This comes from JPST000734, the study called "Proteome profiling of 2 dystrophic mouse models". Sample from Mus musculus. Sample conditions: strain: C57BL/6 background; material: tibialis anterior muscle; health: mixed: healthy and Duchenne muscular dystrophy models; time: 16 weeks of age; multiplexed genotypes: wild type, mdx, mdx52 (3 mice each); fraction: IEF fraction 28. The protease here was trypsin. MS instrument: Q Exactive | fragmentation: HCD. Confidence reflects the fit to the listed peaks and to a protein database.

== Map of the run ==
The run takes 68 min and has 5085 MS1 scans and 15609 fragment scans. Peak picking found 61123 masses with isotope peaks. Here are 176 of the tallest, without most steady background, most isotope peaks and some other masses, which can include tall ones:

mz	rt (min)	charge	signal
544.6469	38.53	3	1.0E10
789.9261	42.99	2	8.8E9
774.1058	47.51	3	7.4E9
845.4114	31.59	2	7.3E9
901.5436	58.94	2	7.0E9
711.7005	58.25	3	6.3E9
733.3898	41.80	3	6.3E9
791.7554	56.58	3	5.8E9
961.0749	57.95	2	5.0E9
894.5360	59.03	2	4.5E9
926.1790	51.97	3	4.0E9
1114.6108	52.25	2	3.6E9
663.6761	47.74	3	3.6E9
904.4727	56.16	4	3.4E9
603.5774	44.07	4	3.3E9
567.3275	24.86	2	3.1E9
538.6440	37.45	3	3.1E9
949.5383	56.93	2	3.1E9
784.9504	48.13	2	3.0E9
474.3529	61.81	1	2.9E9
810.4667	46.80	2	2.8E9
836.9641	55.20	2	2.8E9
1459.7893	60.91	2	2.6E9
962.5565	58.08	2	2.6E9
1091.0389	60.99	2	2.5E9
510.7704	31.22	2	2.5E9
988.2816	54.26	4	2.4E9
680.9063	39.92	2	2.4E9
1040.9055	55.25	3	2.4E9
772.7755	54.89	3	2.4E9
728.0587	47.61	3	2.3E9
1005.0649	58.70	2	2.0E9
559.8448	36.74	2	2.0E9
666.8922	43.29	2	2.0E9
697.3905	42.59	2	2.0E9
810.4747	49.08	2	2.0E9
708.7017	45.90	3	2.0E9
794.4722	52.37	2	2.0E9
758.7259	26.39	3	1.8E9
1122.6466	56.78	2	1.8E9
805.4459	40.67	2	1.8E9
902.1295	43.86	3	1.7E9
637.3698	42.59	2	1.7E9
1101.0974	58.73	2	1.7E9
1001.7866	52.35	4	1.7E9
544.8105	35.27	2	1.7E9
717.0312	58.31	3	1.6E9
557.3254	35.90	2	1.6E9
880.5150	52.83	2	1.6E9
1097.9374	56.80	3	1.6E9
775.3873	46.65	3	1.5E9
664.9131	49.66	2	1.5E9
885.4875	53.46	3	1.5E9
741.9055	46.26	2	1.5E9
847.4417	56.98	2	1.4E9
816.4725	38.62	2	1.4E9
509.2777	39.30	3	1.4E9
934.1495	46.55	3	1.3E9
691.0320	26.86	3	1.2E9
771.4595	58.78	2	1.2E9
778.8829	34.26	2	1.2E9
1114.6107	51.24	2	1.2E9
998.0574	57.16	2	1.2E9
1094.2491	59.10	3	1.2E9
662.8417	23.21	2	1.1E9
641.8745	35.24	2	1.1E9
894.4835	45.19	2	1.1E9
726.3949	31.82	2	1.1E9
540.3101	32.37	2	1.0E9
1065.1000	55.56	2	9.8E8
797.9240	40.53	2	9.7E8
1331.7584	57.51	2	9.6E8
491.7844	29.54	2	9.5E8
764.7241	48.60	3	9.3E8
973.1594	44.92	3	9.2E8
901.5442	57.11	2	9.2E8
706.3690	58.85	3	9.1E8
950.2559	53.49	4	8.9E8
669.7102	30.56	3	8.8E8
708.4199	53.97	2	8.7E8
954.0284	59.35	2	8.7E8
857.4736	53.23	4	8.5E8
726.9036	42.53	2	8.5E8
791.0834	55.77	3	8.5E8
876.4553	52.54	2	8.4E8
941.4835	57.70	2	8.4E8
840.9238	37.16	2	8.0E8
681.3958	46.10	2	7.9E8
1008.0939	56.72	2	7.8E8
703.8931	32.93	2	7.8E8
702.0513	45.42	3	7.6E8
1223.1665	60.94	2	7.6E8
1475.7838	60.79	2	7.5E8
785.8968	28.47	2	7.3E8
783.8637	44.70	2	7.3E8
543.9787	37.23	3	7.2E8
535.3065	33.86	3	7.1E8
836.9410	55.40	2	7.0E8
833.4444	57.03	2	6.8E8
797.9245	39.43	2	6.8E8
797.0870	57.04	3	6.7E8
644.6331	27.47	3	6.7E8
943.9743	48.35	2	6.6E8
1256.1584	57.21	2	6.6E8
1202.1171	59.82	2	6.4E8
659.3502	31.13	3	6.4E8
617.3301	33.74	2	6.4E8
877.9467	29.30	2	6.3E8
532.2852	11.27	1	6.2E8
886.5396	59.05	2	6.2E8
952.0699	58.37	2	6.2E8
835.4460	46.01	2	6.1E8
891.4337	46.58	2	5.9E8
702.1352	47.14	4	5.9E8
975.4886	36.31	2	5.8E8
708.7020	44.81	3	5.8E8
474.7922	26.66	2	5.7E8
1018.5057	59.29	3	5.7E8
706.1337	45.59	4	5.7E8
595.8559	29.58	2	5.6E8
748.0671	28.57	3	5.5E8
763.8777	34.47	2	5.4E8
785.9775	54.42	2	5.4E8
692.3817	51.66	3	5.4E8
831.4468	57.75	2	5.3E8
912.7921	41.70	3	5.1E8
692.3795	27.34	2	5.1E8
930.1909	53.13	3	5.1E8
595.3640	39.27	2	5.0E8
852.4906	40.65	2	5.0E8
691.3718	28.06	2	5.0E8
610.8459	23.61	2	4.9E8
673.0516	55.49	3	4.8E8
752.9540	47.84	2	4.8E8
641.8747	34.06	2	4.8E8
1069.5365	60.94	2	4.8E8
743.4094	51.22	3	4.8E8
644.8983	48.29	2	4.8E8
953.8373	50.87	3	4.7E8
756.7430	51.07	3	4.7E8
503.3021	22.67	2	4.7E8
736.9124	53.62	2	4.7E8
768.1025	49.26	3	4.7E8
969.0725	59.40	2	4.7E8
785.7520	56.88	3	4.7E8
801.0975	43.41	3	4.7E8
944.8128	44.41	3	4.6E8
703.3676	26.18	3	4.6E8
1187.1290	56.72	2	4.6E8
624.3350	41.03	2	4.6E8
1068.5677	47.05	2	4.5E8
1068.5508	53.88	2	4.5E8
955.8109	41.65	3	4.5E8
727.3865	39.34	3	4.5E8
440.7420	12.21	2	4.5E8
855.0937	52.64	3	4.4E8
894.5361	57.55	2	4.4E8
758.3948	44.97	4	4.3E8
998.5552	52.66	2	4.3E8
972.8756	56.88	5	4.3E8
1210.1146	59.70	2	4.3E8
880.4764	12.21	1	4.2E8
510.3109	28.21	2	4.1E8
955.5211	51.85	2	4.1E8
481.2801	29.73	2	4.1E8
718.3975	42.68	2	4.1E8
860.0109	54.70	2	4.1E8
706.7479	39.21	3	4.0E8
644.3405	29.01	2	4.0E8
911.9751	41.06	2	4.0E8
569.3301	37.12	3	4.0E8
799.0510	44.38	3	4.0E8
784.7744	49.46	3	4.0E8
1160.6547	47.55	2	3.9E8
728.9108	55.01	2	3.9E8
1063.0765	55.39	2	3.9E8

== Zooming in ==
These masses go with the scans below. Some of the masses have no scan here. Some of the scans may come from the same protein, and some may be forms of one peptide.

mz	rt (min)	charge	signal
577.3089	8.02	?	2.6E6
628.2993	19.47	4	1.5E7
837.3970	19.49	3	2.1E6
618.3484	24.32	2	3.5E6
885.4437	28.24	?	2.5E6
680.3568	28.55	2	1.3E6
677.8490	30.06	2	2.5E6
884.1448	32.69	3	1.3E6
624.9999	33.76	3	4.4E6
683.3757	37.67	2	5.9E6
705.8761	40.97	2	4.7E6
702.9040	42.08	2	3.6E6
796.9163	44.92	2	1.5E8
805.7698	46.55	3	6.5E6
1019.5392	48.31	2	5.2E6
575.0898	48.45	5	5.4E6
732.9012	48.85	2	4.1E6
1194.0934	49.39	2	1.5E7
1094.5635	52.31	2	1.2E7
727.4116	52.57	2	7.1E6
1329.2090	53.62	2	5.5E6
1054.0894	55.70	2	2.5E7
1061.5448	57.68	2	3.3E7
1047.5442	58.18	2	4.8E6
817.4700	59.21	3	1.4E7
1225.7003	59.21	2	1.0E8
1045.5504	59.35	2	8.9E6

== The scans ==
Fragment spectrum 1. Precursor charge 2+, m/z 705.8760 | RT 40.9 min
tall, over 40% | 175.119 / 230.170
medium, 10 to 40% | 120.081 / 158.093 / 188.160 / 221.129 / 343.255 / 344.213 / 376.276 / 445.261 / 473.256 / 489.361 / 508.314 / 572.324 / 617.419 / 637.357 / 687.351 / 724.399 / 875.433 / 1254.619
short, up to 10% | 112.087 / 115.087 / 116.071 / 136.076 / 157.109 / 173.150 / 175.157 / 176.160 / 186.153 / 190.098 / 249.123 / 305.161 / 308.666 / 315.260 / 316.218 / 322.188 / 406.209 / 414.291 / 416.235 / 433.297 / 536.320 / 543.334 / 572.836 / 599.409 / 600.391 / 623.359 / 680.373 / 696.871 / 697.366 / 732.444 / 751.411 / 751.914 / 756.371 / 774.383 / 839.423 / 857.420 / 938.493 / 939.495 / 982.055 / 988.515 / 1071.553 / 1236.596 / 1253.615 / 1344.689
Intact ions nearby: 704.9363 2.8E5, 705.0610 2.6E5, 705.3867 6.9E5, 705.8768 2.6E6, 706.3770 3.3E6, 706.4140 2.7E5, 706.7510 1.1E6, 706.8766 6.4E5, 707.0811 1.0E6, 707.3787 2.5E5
Putative peptide: [TMT6plex]-NEVDSTLTFR
How sure: firm, 99%
Alternative assignments: -
Source protein: Succinate dehydrogenase [ubiquinone] iron-sulfur subunit, mitochondrial (Sdhb, Q9CQA3)
Peak identities:
| m/z | ion |
|---|---|
| 112.087 | imm. R-NH3 |
| 120.081 | imm. F |
| 157.109 | y(1)-H2O |
| 158.093 | y(1)-NH3 |
| 175.119 | y(1) |
| 221.129 | TF-CO internal |
| 230.170 | intact tag |
| 249.123 | TF internal |
| 305.161 | y(2)-NH3 |
| 316.218 | a(1) |
| 322.188 | y(2) |
| 344.213 | b(1) |
| 406.209 | y(3)-NH3 |
| 445.261 | a(2) |
| 473.256 | b(2) |
| 536.320 | y(4) |
| 572.324 | b(3) |
| 687.351 | b(4) |
| 696.871 | precursor-H2O++ |
| 697.366 | precursor-NH3++ |
| 724.399 | y(6) |
| 756.371 | b(5)-H2O |
| 774.383 | b(5) |
| 839.423 | y(7) |
| 857.420 | b(6)-H2O |
| 875.433 | b(6) |
| 938.493 | y(8) |
| 939.495 | y(8) M+1 |
| 988.515 | b(7) |
| 1071.553 | b(8)-H2O |

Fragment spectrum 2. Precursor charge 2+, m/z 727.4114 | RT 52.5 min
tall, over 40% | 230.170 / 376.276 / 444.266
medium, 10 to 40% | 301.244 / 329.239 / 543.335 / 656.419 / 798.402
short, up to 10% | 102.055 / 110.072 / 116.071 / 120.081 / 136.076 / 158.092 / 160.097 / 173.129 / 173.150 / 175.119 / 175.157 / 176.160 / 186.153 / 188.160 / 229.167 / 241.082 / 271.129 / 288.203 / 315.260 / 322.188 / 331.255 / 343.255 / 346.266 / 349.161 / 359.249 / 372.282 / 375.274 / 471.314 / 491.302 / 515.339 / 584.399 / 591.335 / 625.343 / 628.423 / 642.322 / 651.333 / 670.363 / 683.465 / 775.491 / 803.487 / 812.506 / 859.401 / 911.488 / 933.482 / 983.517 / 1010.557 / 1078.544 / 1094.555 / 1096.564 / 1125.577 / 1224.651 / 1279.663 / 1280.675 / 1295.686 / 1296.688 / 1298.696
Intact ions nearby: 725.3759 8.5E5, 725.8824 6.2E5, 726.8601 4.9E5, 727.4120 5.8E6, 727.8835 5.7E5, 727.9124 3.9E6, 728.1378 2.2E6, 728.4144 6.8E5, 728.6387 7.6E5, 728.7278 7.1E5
Putative peptide: [TMT6plex]-VDVIFC[Carbamidomethyl]DK[TMT6plex]
How sure: firm, 99%
Alternative assignments: -
Source protein: Ubiquitin carboxyl-terminal hydrolase 7 (Usp7, Q6A4J8)
Peak identities:
| m/z | ion |
|---|---|
| 120.081 | imm. F |
| 230.170 | intact tag |
| 301.244 | a(1) |
| 329.239 | b(1) |
| 359.249 | y(1)-NH3 |
| 376.276 | y(1) |
| 444.266 | b(2) |
| 491.302 | y(2) |
| 515.339 | a(3) |
| 543.335 | b(3) |
| 628.423 | a(4) |
| 651.333 | y(3) |
| 656.419 | b(4) |
| 775.491 | a(5) |
| 798.402 | y(4) |
| 803.487 | b(5) |
| 911.488 | y(5) |
| 1010.557 | y(6) |
| 1078.544 | b(7) |
| 1125.577 | y(7) |

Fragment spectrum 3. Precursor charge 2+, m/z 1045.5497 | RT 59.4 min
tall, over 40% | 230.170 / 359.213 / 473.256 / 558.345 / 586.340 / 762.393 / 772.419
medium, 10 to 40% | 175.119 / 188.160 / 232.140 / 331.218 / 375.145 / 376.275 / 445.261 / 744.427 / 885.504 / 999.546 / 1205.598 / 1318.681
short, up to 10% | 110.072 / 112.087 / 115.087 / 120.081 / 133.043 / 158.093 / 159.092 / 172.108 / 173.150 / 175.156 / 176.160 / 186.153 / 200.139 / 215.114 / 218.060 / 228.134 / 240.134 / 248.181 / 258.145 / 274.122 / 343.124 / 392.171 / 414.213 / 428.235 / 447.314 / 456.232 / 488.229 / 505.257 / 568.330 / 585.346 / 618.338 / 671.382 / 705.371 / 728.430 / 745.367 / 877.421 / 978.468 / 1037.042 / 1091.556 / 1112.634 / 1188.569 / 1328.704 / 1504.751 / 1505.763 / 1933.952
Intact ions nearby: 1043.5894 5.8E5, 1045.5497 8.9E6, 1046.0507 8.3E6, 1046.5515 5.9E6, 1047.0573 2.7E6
Putative peptide: [TMT6plex]-ENLWLNLTDGSILC[Carbamidomethyl]GR
How sure: firm, 99%
Alternative assignments: -
Source protein: Ubiquitin carboxyl-terminal hydrolase 5 (Usp5, P56399)
Peak identities:
| m/z | ion |
|---|---|
| 112.087 | imm. R-NH3 |
| 133.043 | imm. C(cam) |
| 158.093 | y(1)-NH3 |
| 159.092 | imm. W |
| 175.119 | y(1) |
| 200.139 | NL-CO internal |
| 215.114 | y(2)-NH3 |
| 218.060 | C[Carbamidomethyl]G internal |
| 228.134 | NL internal |
| 230.170 | intact tag |
| 232.140 | y(2) |
| 240.134 | GSI-H2O internal |
| 258.145 | GSI internal |
| 274.122 | LC[Carbamidomethyl] internal |
| 331.218 | a(1) |
| 359.213 | b(1) |
| 375.145 | y(3)-NH3 |
| 392.171 | y(3) |
| 414.213 | NLW internal |
| 445.261 | a(2) |
| 456.232 | b(2)-NH3 |
| 473.256 | b(2) |
| 488.229 | y(4)-NH3 |
| 505.257 | y(4) |
| 558.345 | a(3) |
| 568.330 | b(3)-H2O |
| 586.340 | b(3) |
| 618.338 | y(5) |
| 705.371 | y(6) |
| 744.427 | a(4) |
| 745.367 | y(7)-NH3 |
| 762.393 | y(7) |
| 772.419 | b(4) |
| 877.421 | y(8) |
| 885.504 | b(5) |
| 978.468 | y(9) |
| 999.546 | b(6) |
| 1037.042 | precursor-NH3++ |
| 1091.556 | y(10) |
| 1112.634 | b(7) |
| 1188.569 | y(11)-NH3 |
| 1205.598 | y(11) |
| 1318.681 | y(12) |
| 1328.704 | b(9) |
| 1504.751 | y(13) |
| 1505.763 | y(13) M+1 |

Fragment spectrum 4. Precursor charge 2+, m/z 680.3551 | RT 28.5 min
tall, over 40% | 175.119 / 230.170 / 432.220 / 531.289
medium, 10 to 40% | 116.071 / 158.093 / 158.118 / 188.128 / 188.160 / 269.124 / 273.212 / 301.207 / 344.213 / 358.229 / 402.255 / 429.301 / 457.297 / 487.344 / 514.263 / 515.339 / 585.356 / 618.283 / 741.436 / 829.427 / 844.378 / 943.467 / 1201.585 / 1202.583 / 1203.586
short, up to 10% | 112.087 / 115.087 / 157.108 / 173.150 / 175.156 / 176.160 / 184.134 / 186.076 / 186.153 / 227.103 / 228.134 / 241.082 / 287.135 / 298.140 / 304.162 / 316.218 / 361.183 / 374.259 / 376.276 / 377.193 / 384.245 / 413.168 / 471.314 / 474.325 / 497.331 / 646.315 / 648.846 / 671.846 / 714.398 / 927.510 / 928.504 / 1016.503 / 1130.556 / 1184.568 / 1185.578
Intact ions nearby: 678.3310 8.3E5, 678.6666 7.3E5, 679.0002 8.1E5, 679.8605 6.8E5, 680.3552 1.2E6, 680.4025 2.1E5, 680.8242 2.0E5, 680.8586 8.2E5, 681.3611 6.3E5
Putative peptide: [TMT6plex]-NLQEDNLER
How sure: firm, 99%
Alternative assignments: -
Source protein: Transmembrane emp24 domain-containing protein 1 (Tmed1, Q3V009)
Peak identities:
| m/z | ion |
|---|---|
| 112.087 | imm. R-NH3 |
| 157.108 | y(1)-H2O |
| 158.093 | y(1)-NH3 |
| 175.119 | y(1) |
| 230.170 | intact tag |
| 287.135 | y(2)-NH3 |
| 304.162 | y(2) |
| 316.218 | a(1) |
| 344.213 | b(1) |
| 429.301 | a(2) |
| 457.297 | b(2) |
| 514.263 | y(4)-NH3 |
| 531.289 | y(4) |
| 585.356 | b(3) |
| 646.315 | y(5) |
| 671.846 | precursor-NH3++ |
| 714.398 | b(4) |
| 829.427 | b(5) |
| 943.467 | b(6) |
| 1016.503 | y(8) |

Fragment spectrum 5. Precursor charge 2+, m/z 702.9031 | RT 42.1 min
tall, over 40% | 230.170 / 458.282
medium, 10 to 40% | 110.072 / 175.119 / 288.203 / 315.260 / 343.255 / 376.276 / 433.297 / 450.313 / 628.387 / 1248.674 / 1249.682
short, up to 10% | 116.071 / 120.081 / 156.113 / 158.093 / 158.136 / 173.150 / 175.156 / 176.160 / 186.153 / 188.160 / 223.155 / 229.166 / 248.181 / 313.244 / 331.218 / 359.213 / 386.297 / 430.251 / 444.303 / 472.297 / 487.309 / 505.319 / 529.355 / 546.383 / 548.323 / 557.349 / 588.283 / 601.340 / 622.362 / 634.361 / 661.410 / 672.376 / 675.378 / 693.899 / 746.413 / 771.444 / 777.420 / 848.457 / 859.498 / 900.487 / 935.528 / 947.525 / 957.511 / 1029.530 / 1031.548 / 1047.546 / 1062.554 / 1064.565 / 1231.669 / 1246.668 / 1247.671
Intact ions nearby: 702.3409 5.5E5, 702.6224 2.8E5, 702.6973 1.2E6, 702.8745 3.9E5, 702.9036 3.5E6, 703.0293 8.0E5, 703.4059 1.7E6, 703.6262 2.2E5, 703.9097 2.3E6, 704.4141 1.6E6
Putative peptide: [TMT6plex]-IDVAE[Methyl]EEK[TMT6plex]
How sure: good, 90%
Alternative assignments: -
Source protein: Troponin I, fast skeletal muscle (Tnni2, P13412)
Peak identities:
| m/z | ion |
|---|---|
| 230.170 | intact tag |
| 315.260 | a(1) |
| 343.255 | b(1) |
| 376.276 | y(1) |
| 458.282 | b(2) |
| 487.309 | y(2)-H2O |
| 505.319 | y(2) |
| 529.355 | a(3) |
| 557.349 | b(3) |
| 628.387 | b(4) |
| 634.361 | y(3) |
| 693.899 | precursor-H2O++ |
| 771.444 | b(5) |
| 777.420 | y(4) |
| 848.457 | y(5) |
| 900.487 | b(6) |
| 947.525 | y(6) |
| 1029.530 | b(7) |
| 1062.554 | y(7) |

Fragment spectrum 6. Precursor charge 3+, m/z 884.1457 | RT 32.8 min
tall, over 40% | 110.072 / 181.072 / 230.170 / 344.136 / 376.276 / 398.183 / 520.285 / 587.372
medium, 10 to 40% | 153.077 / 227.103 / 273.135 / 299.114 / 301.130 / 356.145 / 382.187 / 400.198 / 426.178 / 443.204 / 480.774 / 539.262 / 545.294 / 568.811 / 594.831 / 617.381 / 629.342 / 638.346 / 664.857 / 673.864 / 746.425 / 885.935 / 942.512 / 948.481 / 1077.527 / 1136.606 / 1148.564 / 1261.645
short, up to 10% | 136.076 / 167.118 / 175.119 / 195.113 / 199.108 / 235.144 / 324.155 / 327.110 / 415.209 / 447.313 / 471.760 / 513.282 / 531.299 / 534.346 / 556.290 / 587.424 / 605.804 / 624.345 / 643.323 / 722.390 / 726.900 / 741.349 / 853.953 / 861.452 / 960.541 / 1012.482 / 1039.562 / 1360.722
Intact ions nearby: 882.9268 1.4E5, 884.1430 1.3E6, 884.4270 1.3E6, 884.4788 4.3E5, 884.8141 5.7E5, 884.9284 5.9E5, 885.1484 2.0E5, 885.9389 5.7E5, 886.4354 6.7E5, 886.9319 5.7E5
Putative peptide: unassigned

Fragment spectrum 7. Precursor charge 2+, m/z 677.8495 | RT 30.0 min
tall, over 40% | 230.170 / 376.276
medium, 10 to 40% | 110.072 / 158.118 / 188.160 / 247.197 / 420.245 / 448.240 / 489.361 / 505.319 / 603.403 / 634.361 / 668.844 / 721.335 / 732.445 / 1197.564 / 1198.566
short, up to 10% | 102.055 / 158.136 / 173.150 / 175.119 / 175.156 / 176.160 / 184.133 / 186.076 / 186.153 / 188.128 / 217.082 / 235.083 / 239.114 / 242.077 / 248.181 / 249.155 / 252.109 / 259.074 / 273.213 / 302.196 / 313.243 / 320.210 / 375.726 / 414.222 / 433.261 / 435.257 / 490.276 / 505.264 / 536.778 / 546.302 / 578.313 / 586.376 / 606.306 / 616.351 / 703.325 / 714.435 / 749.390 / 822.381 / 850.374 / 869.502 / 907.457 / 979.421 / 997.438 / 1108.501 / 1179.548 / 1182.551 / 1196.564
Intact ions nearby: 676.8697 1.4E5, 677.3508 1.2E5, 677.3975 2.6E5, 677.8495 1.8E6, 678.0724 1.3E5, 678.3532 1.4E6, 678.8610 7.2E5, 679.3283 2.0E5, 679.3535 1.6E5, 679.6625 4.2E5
Putative peptide: [TMT6plex]-W[Dioxidation]GTDEEK[TMT6plex]
How sure: good, 90%
Alternative assignments: -
Source protein: Annexin A5 (Anxa5, P48036)
Peak identities:
| m/z | ion |
|---|---|
| 102.055 | imm. E |
| 230.170 | intact tag |
| 376.276 | y(1) |
| 420.245 | a(1) |
| 448.240 | b(1) |
| 505.264 | b(2) |
| 505.319 | y(2) |
| 578.313 | a(3) |
| 606.306 | b(3) |
| 616.351 | y(3)-H2O |
| 634.361 | y(3) |
| 668.844 | precursor-H2O++ |
| 703.325 | b(4)-H2O |
| 721.335 | b(4) |
| 749.390 | y(4) |
| 822.381 | a(5) |
| 850.374 | b(5) |
| 907.457 | y(6) |
| 979.421 | b(6) |

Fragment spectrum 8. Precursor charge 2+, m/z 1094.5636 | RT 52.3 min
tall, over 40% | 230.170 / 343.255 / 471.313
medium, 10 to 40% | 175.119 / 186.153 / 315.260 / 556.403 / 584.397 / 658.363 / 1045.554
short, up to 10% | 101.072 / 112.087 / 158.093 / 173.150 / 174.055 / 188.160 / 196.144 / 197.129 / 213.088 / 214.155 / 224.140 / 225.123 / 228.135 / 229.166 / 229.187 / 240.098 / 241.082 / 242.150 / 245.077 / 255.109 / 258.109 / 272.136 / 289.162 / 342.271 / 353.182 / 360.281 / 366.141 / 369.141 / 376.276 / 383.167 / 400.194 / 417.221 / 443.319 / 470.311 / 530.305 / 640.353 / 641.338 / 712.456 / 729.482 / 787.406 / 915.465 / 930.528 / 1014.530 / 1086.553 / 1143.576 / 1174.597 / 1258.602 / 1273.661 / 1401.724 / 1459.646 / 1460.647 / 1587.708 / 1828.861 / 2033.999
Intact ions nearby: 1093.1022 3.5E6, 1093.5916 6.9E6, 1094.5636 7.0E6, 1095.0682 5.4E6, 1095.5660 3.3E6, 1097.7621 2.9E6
Putative peptide: [TMT6plex]-IQIQW[Dioxidation]DEVQEQLQNR
How sure: good, 90%
Alternative assignments: -
Source protein: Dystrophin (Dmd, P11531)
Peak identities:
| m/z | ion |
|---|---|
| 101.072 | imm. Q |
| 112.087 | imm. R-NH3 |
| 158.093 | y(1)-NH3 |
| 175.119 | y(1) |
| 214.155 | QI-CO internal |
| 228.135 | VQ internal |
| 230.170 | intact tag |
| 240.098 | QE-H2O internal |
| 242.150 | QI internal |
| 245.077 | DE internal |
| 258.109 | QE internal |
| 272.136 | y(2)-NH3 |
| 289.162 | y(2) |
| 315.260 | a(1) |
| 343.255 | b(1) |
| 400.194 | y(3)-NH3 |
| 417.221 | y(3) |
| 443.319 | a(2) |
| 471.313 | b(2) |
| 530.305 | y(4) |
| 556.403 | a(3) |
| 584.397 | b(3) |
| 641.338 | y(5)-NH3 |
| 658.363 | y(5) |
| 712.456 | b(4) |
| 787.406 | y(6) |
| 915.465 | y(7) |
| 930.528 | b(5) |
| 1014.530 | y(8) |
| 1045.554 | b(6) |
| 1143.576 | y(9) |
| 1174.597 | b(7) |
| 1258.602 | y(10) |
| 1273.661 | b(8) |
| 1401.724 | b(9) |
| 1459.646 | y(11)-NH3 |
| 1460.647 | y(11)-NH3 M+1 |
| 1587.708 | y(12)-NH3 |
| 1828.861 | y(14)-NH3 |

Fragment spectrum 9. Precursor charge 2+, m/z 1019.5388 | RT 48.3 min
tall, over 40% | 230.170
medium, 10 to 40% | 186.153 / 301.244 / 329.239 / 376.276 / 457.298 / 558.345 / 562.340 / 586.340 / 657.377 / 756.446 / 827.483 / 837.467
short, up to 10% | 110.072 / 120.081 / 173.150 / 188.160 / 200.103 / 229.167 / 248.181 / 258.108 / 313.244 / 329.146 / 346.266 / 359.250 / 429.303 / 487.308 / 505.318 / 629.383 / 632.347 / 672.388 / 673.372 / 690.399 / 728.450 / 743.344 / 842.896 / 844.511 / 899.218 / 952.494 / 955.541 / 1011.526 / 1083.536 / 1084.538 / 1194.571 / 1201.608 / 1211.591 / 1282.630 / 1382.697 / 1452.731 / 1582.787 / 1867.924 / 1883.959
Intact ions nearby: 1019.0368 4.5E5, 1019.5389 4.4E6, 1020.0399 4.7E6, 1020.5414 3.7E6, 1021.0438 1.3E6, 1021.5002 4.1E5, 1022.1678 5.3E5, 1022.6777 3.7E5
Putative peptide: [TMT6plex]-VQEAVAQMDFQGEK[TMT6plex]
How sure: firm, 99%
Alternative assignments: -
Source protein: Dystrophin (Dmd, P11531)
Peak identities:
| m/z | ion |
|---|---|
| 120.081 | imm. F |
| 200.103 | AQ internal |
| 230.170 | intact tag |
| 258.108 | QE internal |
| 301.244 | a(1) |
| 329.146 | QEA internal |
| 329.239 | b(1) |
| 359.250 | y(1)-NH3 |
| 376.276 | y(1) |
| 429.303 | a(2) |
| 457.298 | b(2) |
| 487.308 | y(2)-H2O |
| 505.318 | y(2) |
| 558.345 | a(3) |
| 562.340 | y(3) |
| 586.340 | b(3) |
| 629.383 | a(4) |
| 657.377 | b(4) |
| 672.388 | y(4)-H2O |
| 673.372 | y(4)-NH3 |
| 690.399 | y(4) |
| 728.450 | a(5) |
| 756.446 | b(5) |
| 827.483 | b(6) |
| 837.467 | y(5) |
| 952.494 | y(6) |
| 955.541 | b(7) |
| 1083.536 | y(7) |
| 1084.538 | y(7) M+1 |
| 1194.571 | y(8)-NH3 |
| 1201.608 | b(9) |
| 1211.591 | y(8) |
| 1282.630 | y(9) |
| 1452.731 | y(11) |

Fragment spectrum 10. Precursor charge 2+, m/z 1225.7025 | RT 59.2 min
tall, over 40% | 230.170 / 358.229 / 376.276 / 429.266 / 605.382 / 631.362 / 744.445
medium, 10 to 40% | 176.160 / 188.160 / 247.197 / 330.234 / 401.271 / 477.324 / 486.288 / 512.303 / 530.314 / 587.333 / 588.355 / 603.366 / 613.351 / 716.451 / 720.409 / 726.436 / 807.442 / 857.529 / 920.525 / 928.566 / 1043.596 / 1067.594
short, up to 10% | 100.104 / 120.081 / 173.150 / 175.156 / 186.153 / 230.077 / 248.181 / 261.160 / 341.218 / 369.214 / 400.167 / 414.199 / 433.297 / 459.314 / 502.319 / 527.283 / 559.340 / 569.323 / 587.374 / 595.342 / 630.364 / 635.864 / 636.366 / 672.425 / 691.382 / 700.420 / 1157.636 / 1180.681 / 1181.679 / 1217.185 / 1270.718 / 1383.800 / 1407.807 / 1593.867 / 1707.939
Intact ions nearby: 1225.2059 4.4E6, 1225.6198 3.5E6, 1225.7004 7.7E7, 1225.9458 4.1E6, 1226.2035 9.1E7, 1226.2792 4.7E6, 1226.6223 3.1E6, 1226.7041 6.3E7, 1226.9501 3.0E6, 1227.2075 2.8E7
Putative peptide: [TMT6plex]-QATTIIADNIIFLSDQTK[TMT6plex]
How sure: firm, 99%
Alternative assignments: -
Source protein: Single-stranded DNA-binding protein (Ssbp1, Q8R2K3)
Peak identities:
| m/z | ion |
|---|---|
| 120.081 | imm. F |
| 230.077 | DN internal |
| 230.170 | intact tag |
| 261.160 | IF internal |
| 330.234 | a(1) |
| 341.218 | NII internal |
| 358.229 | b(1) |
| 376.276 | y(1) |
| 401.271 | a(2) |
| 414.199 | IADN internal |
| 429.266 | b(2) |
| 459.314 | y(2)-H2O |
| 477.324 | y(2) |
| 502.319 | a(3) |
| 512.303 | b(3)-H2O |
| 530.314 | b(3) |
| 587.374 | y(3)-H2O |
| 588.355 | y(3)-NH3 |
| 603.366 | a(4) |
| 605.382 | y(3) |
| 613.351 | b(4)-H2O |
| 631.362 | b(4) |
| 716.451 | a(5) |
| 720.409 | y(4) |
| 726.436 | b(5)-H2O |
| 744.445 | b(5) |
| 807.442 | y(5) |
| 857.529 | b(6) |
| 920.525 | y(6) |
| 928.566 | b(7) |
| 1043.596 | b(8) |
| 1067.594 | y(7) |
| 1157.636 | b(9) |
| 1180.681 | y(8) |
| 1181.679 | y(8) M+1 |
| 1217.185 | precursor-NH3++ |
| 1270.718 | b(10) |
| 1383.800 | b(11) |
| 1407.807 | y(10) |
| 1593.867 | y(12) |

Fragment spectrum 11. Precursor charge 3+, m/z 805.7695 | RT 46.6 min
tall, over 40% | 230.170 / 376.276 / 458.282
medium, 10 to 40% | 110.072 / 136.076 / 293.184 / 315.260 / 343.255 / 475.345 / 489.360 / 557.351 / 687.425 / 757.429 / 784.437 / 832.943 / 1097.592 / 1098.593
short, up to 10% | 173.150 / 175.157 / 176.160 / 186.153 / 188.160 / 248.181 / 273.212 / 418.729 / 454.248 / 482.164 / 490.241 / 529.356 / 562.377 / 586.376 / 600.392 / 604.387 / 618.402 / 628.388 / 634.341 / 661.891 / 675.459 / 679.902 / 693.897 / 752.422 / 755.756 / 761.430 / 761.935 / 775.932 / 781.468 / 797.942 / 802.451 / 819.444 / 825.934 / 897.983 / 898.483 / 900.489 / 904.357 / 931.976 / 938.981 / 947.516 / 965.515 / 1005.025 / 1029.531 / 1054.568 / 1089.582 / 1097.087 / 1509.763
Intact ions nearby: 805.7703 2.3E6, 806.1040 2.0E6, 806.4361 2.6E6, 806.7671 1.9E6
Compared with scan 5, this peptide measures about 1010.50 Da heavier. Recurring here: that scan's b(1), b(2), b(3), b(4), b(6), b(7) and y(1).
Putative peptide: [TMT6plex]-IDVAEE[Methyl]EK[TMT6plex]YDM[Oxidation]EVK[TMT6plex]
How sure: good, 85%
Alternative assignments: -
Source protein: Troponin I, fast skeletal muscle (Tnni2, P13412)
Peak identities:
| m/z | ion |
|---|---|
| 136.076 | imm. Y |
| 230.170 | intact tag |
| 315.260 | a(1) |
| 343.255 | b(1) |
| 376.276 | y(1) |
| 458.282 | b(2) |
| 475.345 | y(2) |
| 529.356 | a(3) |
| 557.351 | b(3) |
| 586.376 | y(3)-H2O |
| 600.392 | a(4) |
| 604.387 | y(3) |
| 628.388 | b(4) |
| 687.425 | y(4)-CH4SO |
| 693.897 | b(8)++ |
| 757.429 | b(5) |
| 784.437 | precursor-CH4SO+++ |
| 802.451 | y(5)-CH4SO |
| 832.943 | b(10)++ |
| 900.489 | b(6) |
| 965.515 | y(6)-CH4SO |
| 1029.531 | b(7) |

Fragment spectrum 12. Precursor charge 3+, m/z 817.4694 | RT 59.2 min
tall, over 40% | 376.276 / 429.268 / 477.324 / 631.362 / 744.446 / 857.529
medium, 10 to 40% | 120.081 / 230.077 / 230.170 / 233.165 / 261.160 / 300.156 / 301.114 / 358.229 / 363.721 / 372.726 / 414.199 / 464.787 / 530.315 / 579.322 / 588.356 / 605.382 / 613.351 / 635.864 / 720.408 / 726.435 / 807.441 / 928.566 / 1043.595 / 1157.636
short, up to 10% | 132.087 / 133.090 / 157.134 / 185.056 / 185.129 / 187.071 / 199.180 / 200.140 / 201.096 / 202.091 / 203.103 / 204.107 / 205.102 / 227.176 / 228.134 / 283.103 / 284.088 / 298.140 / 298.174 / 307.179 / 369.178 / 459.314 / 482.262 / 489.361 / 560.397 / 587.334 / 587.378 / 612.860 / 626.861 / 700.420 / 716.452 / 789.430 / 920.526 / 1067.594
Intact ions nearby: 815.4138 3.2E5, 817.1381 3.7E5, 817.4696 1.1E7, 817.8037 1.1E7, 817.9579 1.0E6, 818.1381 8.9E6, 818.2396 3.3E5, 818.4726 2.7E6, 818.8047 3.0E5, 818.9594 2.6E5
The same neutral mass as scan 10, at another charge and at about the same time. Recurring here: scan 10's b(9), y(1), y(2), y(3), y(4), y(5), y(6) and y(7).
Putative peptide: [TMT6plex]-QATTIIADNIIFLSDQTK[TMT6plex]
How sure: firm, 99%
Alternative assignments: -
Source protein: Single-stranded DNA-binding protein (Ssbp1, Q8R2K3)
Peak identities:
| m/z | ion |
|---|---|
| 120.081 | imm. F |
| 157.134 | IA-CO internal |
| 185.129 | IA internal |
| 187.071 | AD internal |
| 199.180 | II-CO internal |
| 200.140 | NI-CO internal |
| 203.103 | TT internal |
| 227.176 | II internal |
| 228.134 | NI internal |
| 230.077 | DN internal |
| 230.170 | intact tag |
| 233.165 | IF-CO internal |
| 261.160 | IF internal |
| 300.156 | IAD internal |
| 301.114 | ADN internal |
| 358.229 | b(1) |
| 376.276 | y(1) |
| 414.199 | IADN internal |
| 429.268 | b(2) |
| 459.314 | y(2)-H2O |
| 477.324 | y(2) |
| 530.315 | b(3) |
| 588.356 | y(3)-NH3 |
| 605.382 | y(3) |
| 613.351 | b(4)-H2O |
| 631.362 | b(4) |
| 716.452 | a(5) |
| 720.408 | y(4) |
| 726.435 | b(5)-H2O |
| 744.446 | b(5) |
| 789.430 | y(5)-H2O |
| 807.441 | y(5) |
| 857.529 | b(6) |
| 920.526 | y(6) |
| 928.566 | b(7) |
| 1043.595 | b(8) |
| 1067.594 | y(7) |
| 1157.636 | b(9) |

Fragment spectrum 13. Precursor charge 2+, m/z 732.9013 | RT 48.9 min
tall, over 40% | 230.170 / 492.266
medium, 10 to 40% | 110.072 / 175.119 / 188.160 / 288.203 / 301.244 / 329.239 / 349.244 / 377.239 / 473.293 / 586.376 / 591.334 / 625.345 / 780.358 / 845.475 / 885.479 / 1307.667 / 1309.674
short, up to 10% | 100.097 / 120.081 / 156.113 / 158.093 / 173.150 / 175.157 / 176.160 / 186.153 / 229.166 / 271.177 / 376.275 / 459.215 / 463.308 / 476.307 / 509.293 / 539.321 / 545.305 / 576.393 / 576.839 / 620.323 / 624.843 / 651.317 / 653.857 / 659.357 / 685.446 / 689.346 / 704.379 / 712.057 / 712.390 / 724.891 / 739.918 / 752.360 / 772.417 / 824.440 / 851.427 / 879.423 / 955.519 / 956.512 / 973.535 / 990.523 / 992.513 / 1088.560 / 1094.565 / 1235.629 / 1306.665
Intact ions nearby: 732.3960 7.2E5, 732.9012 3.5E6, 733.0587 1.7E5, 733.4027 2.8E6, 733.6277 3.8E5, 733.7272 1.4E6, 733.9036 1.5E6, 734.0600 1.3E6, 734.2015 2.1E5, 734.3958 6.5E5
Putative peptide: [TMT6plex]-FDQC[Carbamidomethyl]VLD[Dehydrated]K[TMT6plex]
How sure: good, 90%
Alternative assignments: -
Source protein: NADH dehydrogenase [ubiquinone] 1 alpha subcomplex subunit 8 (Ndufa8, Q9DCJ5)
Peak identities:
| m/z | ion |
|---|---|
| 120.081 | imm. F |
| 230.170 | intact tag |
| 349.244 | a(1) |
| 376.275 | y(1) |
| 377.239 | b(1) |
| 473.293 | y(2) |
| 492.266 | b(2) |
| 586.376 | y(3) |
| 620.323 | b(3) |
| 685.446 | y(4) |
| 752.360 | a(4) |
| 780.358 | b(4) |
| 845.475 | y(5) |
| 851.427 | a(5) |
| 879.423 | b(5) |
| 955.519 | y(6)-H2O |
| 956.512 | y(6)-NH3 |
| 973.535 | y(6) |
| 992.513 | b(6) |
| 1088.560 | y(7) |

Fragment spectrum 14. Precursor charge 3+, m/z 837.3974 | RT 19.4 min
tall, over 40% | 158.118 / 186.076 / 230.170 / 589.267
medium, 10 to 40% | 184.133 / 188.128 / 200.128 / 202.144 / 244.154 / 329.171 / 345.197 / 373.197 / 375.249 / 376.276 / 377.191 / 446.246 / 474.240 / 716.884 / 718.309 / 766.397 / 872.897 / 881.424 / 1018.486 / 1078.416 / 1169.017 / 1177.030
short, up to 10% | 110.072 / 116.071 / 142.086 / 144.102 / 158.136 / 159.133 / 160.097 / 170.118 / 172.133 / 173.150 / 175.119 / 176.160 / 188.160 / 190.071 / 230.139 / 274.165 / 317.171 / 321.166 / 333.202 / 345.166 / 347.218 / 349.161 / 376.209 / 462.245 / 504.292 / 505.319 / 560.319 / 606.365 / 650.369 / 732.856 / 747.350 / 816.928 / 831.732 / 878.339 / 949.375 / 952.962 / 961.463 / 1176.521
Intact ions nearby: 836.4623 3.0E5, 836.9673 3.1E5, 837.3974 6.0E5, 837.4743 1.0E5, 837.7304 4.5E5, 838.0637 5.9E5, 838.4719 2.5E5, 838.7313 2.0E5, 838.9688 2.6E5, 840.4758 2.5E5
Putative peptide: [TMT6plex]-DEDEC[Carbamidomethyl]AEGK[TMT6plex]HDC[Carbamidomethyl]TEK[TMT6plex]
How sure: firm, 99%
Alternative assignments: -
Source protein: Fibrillin-1 (Fbn1, Q61554)
Peak identities:
| m/z | ion |
|---|---|
| 110.072 | imm. H |
| 230.170 | intact tag |
| 244.154 | y(2)-H2O++ |
| 345.197 | b(1) |
| 376.276 | y(1) |
| 446.246 | a(2) |
| 474.240 | b(2) |
| 505.319 | y(2) |
| 589.267 | b(3) |
| 606.365 | y(3) |
| 716.884 | y(8)++ |
| 718.309 | b(4) |
| 766.397 | y(4) |
| 816.928 | y(10)++ |
| 872.897 | b(11)++ |
| 878.339 | b(5) |
| 881.424 | y(5) |
| 949.375 | b(6) |
| 961.463 | y(12)++ |
| 1018.486 | y(6) |
| 1078.416 | b(7) |

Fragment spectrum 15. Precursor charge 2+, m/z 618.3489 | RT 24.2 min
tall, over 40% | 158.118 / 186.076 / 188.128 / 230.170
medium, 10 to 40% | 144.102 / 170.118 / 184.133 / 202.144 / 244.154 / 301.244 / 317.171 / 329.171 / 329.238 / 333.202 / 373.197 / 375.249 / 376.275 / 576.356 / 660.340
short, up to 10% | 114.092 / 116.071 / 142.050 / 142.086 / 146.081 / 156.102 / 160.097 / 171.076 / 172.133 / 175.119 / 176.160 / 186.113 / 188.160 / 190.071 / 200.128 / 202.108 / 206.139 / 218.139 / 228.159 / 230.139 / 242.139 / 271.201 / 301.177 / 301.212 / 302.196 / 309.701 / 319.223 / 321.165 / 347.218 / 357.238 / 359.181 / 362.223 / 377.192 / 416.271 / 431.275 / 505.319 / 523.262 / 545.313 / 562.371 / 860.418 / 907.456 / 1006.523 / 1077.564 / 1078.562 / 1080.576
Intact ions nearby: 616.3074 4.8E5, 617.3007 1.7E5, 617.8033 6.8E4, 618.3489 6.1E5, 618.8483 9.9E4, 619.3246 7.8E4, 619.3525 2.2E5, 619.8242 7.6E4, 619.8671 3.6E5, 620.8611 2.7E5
Putative peptide: [TMT6plex]-VSEDAEK[TMT6plex]
How sure: good, 90%
Alternative assignments: -
Source protein: HIG1 domain family member 1B (Higd1b, Q99JY6)
Peak identities:
| m/z | ion |
|---|---|
| 230.170 | intact tag |
| 301.244 | a(1) |
| 329.238 | b(1) |
| 376.275 | y(1) |
| 416.271 | b(2) |
| 505.319 | y(2) |
| 545.313 | b(3) |
| 576.356 | y(3) |
| 660.340 | b(4) |
| 860.418 | b(6) |
| 907.456 | y(6) |

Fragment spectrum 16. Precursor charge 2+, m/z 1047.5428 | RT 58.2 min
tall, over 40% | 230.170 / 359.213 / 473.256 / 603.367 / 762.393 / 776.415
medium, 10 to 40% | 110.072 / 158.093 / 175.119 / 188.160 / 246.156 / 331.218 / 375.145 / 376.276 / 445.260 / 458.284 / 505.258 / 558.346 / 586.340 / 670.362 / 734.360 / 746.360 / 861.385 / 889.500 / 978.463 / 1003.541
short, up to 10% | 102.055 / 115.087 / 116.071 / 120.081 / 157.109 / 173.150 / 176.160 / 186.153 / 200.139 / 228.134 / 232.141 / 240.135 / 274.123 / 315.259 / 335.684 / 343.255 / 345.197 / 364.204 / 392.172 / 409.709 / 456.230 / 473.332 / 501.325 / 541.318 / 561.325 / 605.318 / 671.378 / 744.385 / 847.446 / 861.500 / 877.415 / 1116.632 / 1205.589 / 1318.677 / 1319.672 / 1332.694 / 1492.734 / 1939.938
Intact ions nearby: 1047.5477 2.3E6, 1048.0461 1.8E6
Relative to scan 3, the neutral mass is about 3.99 Da heavier. Shared peaks include that scan's y(2), y(3), y(4), y(7), y(8), y(9), y(11) and y(12). Shifted by that mass: that scan's b(4) to 776.415, b(5) to 889.500, b(6) to 1003.541, b(7) to 1116.632, b(9) to 1332.694.
Putative peptide: [TMT6plex]-ENLW[Trp->Kynurenin]LNLTDGSILC[Carbamidomethyl]GR
How sure: good, 90%
Alternative assignments: -
Source protein: Ubiquitin carboxyl-terminal hydrolase 5 (Usp5, P56399)
Peak identities:
| m/z | ion |
|---|---|
| 102.055 | imm. E |
| 157.109 | y(1)-H2O |
| 158.093 | y(1)-NH3 |
| 175.119 | y(1) |
| 200.139 | NL-CO internal |
| 228.134 | NL internal |
| 230.170 | intact tag |
| 232.141 | y(2) |
| 274.123 | LC[Carbamidomethyl] internal |
| 331.218 | a(1) |
| 359.213 | b(1) |
| 375.145 | y(3)-NH3 |
| 392.172 | y(3) |
| 445.260 | a(2) |
| 456.230 | b(2)-NH3 |
| 473.256 | b(2) |
| 505.258 | y(4) |
| 558.346 | a(3) |
| 586.340 | b(3) |
| 744.385 | y(7)-H2O |
| 746.360 | y(13)-NH3++ |
| 762.393 | y(7) |
| 776.415 | b(4) |
| 861.500 | a(5) |
| 877.415 | y(8) |
| 889.500 | b(5) |
| 978.463 | y(9) |
| 1003.541 | b(6) |
| 1116.632 | b(7) |
| 1205.589 | y(11) |
| 1318.677 | y(12) |
| 1319.672 | y(12) M+1 |
| 1332.694 | b(9) |

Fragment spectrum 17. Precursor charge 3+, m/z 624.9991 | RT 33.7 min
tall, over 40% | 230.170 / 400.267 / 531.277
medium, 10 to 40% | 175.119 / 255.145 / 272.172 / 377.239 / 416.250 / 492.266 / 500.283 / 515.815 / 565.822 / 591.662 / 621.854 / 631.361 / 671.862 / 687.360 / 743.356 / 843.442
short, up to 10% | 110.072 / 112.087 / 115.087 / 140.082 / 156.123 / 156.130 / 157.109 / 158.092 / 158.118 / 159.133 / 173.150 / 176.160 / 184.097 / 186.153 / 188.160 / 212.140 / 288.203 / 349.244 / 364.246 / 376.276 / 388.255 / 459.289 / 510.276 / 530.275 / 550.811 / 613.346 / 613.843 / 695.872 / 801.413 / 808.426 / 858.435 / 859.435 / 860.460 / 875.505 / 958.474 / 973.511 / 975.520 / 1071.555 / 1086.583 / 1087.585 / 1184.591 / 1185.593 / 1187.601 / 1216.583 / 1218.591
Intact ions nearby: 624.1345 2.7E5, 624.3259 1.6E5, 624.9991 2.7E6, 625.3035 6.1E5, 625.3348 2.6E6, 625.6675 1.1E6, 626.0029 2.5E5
Putative peptide: [TMT6plex]-WDPDK[TMT6plex]TGDK[Succinyl]PR
How sure: good, 90%
Alternative assignments: -
Source protein: Succinate dehydrogenase [ubiquinone] iron-sulfur subunit, mitochondrial (Sdhb, Q9CQA3)
Peak identities:
| m/z | ion |
|---|---|
| 112.087 | imm. R-NH3 |
| 157.109 | y(1)-H2O |
| 158.092 | y(1)-NH3 |
| 175.119 | y(1) |
| 230.170 | intact tag |
| 255.145 | y(2)-NH3 |
| 272.172 | y(2) |
| 388.255 | a(1) |
| 416.250 | b(1) |
| 500.283 | y(3) |
| 531.277 | b(2) |
| 550.811 | b(5)++ |
| 565.822 | y(7)++ |
| 631.361 | DK[TMT6plex]TG internal |
| 671.862 | y(9)++ |
| 687.360 | b(8)++ |
| 743.356 | b(4) |
| 801.413 | b(9)++ |
| 843.442 | PDK[TMT6plex]TGD internal |

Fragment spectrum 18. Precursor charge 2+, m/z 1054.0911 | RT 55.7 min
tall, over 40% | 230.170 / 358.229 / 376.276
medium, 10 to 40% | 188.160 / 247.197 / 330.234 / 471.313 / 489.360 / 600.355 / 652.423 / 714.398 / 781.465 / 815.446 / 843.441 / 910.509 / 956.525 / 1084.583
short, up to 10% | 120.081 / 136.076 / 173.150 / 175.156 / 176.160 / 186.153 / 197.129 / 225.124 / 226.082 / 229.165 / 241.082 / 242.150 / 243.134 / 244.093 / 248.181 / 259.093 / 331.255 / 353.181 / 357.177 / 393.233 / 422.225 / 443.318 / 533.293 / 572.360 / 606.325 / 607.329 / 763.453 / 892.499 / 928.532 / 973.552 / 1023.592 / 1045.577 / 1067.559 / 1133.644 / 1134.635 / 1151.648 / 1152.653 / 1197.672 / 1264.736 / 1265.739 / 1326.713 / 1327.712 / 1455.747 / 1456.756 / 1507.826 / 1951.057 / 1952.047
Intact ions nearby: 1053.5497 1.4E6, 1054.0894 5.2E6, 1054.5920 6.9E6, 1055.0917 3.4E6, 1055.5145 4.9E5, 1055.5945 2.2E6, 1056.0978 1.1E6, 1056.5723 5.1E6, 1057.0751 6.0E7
Putative peptide: [TMT6plex]-QLENELQLEEYLK[TMT6plex]
How sure: firm, 99%
Alternative assignments: -
Source protein: Dystrobrevin alpha (Dtna, Q9D2N4)
Peak identities:
| m/z | ion |
|---|---|
| 136.076 | imm. Y |
| 225.124 | LE-H2O internal |
| 226.082 | EN-H2O internal |
| 230.170 | intact tag |
| 241.082 | EE-H2O internal |
| 242.150 | LQ internal |
| 243.134 | LE internal |
| 244.093 | EN internal |
| 259.093 | EE internal |
| 330.234 | a(1) |
| 357.177 | LEN internal |
| 358.229 | b(1) |
| 376.276 | y(1) |
| 443.318 | a(2) |
| 471.313 | b(2) |
| 489.360 | y(2) |
| 572.360 | a(3) |
| 600.355 | b(3) |
| 652.423 | y(3) |
| 714.398 | b(4) |
| 763.453 | y(4)-H2O |
| 781.465 | y(4) |
| 815.446 | a(5) |
| 843.441 | b(5) |
| 892.499 | y(5)-H2O |
| 910.509 | y(5) |
| 928.532 | a(6) |
| 956.525 | b(6) |
| 1023.592 | y(6) |
| 1045.577 | precursor-NH3++ |
| 1067.559 | b(7)-NH3 |
| 1084.583 | b(7) |
| 1133.644 | y(7)-H2O |
| 1151.648 | y(7) |
| 1152.653 | y(7) M+1 |
| 1197.672 | b(8) |
| 1264.736 | y(8) |
| 1265.739 | y(8) M+1 |
| 1326.713 | b(9) |
| 1327.712 | b(9) M+1 |
| 1455.747 | b(10) |
| 1456.756 | b(10) M+1 |
| 1507.826 | y(10) |

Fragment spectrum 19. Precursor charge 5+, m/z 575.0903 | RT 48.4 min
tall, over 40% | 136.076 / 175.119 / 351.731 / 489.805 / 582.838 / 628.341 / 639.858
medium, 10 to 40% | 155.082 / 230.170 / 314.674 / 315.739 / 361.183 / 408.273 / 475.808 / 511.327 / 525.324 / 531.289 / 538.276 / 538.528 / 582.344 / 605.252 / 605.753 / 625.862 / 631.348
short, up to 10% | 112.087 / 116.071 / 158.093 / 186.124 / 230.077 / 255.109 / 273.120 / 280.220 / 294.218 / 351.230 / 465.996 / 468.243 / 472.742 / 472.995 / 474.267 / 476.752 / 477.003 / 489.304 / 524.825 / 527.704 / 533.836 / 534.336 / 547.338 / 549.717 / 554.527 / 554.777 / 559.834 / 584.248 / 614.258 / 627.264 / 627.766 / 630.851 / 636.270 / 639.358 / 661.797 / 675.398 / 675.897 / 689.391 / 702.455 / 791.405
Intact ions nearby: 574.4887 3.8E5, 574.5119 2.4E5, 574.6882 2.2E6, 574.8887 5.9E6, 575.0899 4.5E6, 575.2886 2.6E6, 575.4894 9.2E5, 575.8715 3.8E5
Putative peptide: no peptide assigned

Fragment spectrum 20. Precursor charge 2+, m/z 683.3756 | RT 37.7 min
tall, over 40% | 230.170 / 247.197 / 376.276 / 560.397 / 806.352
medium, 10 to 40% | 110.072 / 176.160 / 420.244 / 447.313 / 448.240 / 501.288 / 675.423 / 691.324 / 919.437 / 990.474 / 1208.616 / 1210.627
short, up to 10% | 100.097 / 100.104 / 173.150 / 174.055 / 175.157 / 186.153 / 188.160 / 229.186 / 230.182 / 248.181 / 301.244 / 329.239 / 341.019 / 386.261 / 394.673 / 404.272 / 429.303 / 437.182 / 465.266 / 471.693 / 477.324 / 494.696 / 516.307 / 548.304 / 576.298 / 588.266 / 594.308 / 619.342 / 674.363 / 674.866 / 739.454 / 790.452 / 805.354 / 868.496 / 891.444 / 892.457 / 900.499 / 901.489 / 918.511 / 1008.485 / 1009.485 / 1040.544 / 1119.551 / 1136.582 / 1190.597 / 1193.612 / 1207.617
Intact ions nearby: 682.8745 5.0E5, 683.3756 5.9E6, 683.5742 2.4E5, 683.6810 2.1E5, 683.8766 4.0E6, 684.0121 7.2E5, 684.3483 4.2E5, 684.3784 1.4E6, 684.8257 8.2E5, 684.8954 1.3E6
Putative peptide: [TMT6plex]-W[Dioxidation]QDDLAK[TMT6plex]
How sure: good, 90%
Alternative assignments: -
Source protein: LIM domain only 7 (Lmo7, A0AAQ4VMW3)
Peak identities:
| m/z | ion |
|---|---|
| 230.170 | intact tag |
| 376.276 | y(1) |
| 420.244 | a(1) |
| 429.303 | y(2)-H2O |
| 447.313 | y(2) |
| 448.240 | b(1) |
| 548.304 | a(2) |
| 560.397 | y(3) |
| 576.298 | b(2) |
| 674.363 | precursor-H2O++ |
| 674.866 | precursor-NH3++ |
| 675.423 | y(4) |
| 691.324 | b(3) |
| 790.452 | y(5) |
| 806.352 | b(4) |
| 891.444 | a(5) |
| 900.499 | y(6)-H2O |
| 901.489 | y(6)-NH3 |
| 918.511 | y(6) |
| 919.437 | b(5) |
| 990.474 | b(6) |

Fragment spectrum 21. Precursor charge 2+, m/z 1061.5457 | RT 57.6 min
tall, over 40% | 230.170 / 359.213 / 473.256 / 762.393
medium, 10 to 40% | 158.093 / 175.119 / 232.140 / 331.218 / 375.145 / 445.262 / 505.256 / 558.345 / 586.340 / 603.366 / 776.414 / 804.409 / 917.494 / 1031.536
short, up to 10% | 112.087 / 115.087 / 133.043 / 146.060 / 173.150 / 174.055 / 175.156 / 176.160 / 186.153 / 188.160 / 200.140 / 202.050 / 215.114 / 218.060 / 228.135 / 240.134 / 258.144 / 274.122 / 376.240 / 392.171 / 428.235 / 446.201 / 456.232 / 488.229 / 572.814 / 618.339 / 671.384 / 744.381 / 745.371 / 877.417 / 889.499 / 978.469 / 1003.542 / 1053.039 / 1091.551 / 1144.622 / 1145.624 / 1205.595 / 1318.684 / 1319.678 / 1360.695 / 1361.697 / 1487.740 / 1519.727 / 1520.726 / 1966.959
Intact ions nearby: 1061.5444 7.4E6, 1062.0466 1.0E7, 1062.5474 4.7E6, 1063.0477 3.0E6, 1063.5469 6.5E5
Compared with scan 3, the neutral mass is about 31.99 Da heavier. Recurring here: that scan's y(4), y(5), y(7), y(8), y(9), y(10), y(11) and y(12). Shifted by that mass: that scan's b(4) to 804.409, b(5) to 917.494, b(6) to 1031.536, b(7) to 1144.622, b(9) to 1360.695.
Putative peptide: [TMT6plex]-ENLW[Dioxidation]LNLTDGSILC[Carbamidomethyl]GR
How sure: good, 90%
Alternative assignments: -
Source protein: Ubiquitin carboxyl-terminal hydrolase 5 (Usp5, P56399)
Peak identities:
| m/z | ion |
|---|---|
| 112.087 | imm. R-NH3 |
| 133.043 | imm. C(cam) |
| 158.093 | y(1)-NH3 |
| 175.119 | y(1) |
| 200.140 | NL-CO internal |
| 215.114 | y(2)-NH3 |
| 218.060 | C[Carbamidomethyl]G internal |
| 228.135 | NL internal |
| 230.170 | intact tag |
| 232.140 | y(2) |
| 240.134 | GSI-H2O internal |
| 258.144 | GSI internal |
| 274.122 | LC[Carbamidomethyl] internal |
| 331.218 | a(1) |
| 359.213 | b(1) |
| 375.145 | y(3)-NH3 |
| 392.171 | y(3) |
| 445.262 | a(2) |
| 446.201 | NLW[Dioxidation] internal |
| 456.232 | b(2)-NH3 |
| 473.256 | b(2) |
| 488.229 | y(4)-NH3 |
| 505.256 | y(4) |
| 558.345 | a(3) |
| 586.340 | b(3) |
| 618.339 | y(5) |
| 744.381 | y(7)-H2O |
| 745.371 | y(7)-NH3 |
| 762.393 | y(7) |
| 776.414 | a(4) |
| 804.409 | b(4) |
| 877.417 | y(8) |
| 889.499 | a(5) |
| 917.494 | b(5) |
| 978.469 | y(9) |
| 1003.542 | a(6) |
| 1031.536 | b(6) |
| 1053.039 | precursor-NH3++ |
| 1091.551 | y(10) |
| 1144.622 | b(7) |
| 1145.624 | b(7) M+1 |
| 1205.595 | y(11) |
| 1318.684 | y(12) |
| 1360.695 | b(9) |
| 1361.697 | b(9) M+1 |
| 1519.727 | y(13)-NH3 |
| 1520.726 | y(13)-NH3 M+1 |

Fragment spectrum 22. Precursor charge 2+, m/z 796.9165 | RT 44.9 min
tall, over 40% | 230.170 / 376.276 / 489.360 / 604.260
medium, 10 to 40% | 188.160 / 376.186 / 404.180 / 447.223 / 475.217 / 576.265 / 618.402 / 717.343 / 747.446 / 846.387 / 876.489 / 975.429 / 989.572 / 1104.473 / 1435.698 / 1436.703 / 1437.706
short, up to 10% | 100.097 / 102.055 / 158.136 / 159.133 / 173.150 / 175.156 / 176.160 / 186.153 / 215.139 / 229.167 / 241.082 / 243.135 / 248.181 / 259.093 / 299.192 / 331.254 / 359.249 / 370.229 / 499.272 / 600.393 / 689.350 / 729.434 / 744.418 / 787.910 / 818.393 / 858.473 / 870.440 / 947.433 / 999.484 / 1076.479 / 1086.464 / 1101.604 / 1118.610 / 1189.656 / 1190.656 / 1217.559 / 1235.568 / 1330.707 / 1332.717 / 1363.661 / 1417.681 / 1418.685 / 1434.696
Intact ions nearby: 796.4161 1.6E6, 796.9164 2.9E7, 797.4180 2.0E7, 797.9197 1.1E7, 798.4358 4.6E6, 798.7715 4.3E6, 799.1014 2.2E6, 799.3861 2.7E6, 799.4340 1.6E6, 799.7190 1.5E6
Putative peptide: no reliable match

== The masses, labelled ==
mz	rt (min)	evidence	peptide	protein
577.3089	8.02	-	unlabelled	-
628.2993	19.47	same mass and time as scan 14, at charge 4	[TMT6plex]-DEDEC[Carbamidomethyl]AEGK[TMT6plex]HDC[Carbamidomethyl]TEK[TMT6plex]	Fbn1
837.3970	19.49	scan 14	[TMT6plex]-DEDEC[Carbamidomethyl]AEGK[TMT6plex]HDC[Carbamidomethyl]TEK[TMT6plex]	Fbn1
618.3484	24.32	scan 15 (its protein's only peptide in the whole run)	[TMT6plex]-VSEDAEK[TMT6plex]	Higd1b (rests on one peptide)
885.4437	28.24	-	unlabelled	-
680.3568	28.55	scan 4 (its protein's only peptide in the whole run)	[TMT6plex]-NLQEDNLER	Tmed1 (rests on one peptide)
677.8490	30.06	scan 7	[TMT6plex]-W[Dioxidation]GTDEEK[TMT6plex]	Anxa5
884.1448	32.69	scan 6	unlabelled	-
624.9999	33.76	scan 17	[TMT6plex]-WDPDK[TMT6plex]TGDK[Succinyl]PR	Sdhb
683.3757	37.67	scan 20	[TMT6plex]-W[Dioxidation]QDDLAK[TMT6plex]	Lmo7
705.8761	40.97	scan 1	[TMT6plex]-NEVDSTLTFR	Sdhb
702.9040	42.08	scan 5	[TMT6plex]-IDVAE[Methyl]EEK[TMT6plex]	Tnni2
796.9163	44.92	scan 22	unlabelled	-
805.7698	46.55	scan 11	[TMT6plex]-IDVAEE[Methyl]EK[TMT6plex]YDM[Oxidation]EVK[TMT6plex]	Tnni2
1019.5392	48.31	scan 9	[TMT6plex]-VQEAVAQMDFQGEK[TMT6plex]	Dmd
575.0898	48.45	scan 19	unlabelled	-
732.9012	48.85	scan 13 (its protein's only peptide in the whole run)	[TMT6plex]-FDQC[Carbamidomethyl]VLD[Dehydrated]K[TMT6plex]	Ndufa8 (rests on one peptide)
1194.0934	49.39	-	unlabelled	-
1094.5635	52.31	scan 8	[TMT6plex]-IQIQW[Dioxidation]DEVQEQLQNR	Dmd
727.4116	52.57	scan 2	[TMT6plex]-VDVIFC[Carbamidomethyl]DK[TMT6plex]	Usp7
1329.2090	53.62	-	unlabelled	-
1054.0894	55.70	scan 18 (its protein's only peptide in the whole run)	[TMT6plex]-QLENELQLEEYLK[TMT6plex]	Dtna (rests on one peptide)
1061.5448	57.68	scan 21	[TMT6plex]-ENLW[Dioxidation]LNLTDGSILC[Carbamidomethyl]GR	Usp5
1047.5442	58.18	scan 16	[TMT6plex]-ENLW[Trp->Kynurenin]LNLTDGSILC[Carbamidomethyl]GR	Usp5
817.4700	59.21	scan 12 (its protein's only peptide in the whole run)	[TMT6plex]-QATTIIADNIIFLSDQTK[TMT6plex]	Ssbp1 (rests on one peptide)
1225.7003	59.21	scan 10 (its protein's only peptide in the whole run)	[TMT6plex]-QATTIIADNIIFLSDQTK[TMT6plex]	Ssbp1 (rests on one peptide)
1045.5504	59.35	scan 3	[TMT6plex]-ENLWLNLTDGSILC[Carbamidomethyl]GR	Usp5

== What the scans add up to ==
- Scans 1 and 17: 2 peptides of Succinate dehydrogenase [ubiquinone] iron-sulfur subunit, mitochondrial (Sdhb, Q9CQA3). These scans cover residues 49-59 and 83-92 of its 282 residues.
- Scans 5 and 11: 2 peptides of Troponin I, fast skeletal muscle (Tnni2, P13412). These scans cover residues 72-85 of its 182 residues.
- Scans 8 and 9: 2 peptides of Dystrophin (Dmd, P11531). These scans cover residues 2076-2089 and 2550-2564 of its 3678 residues.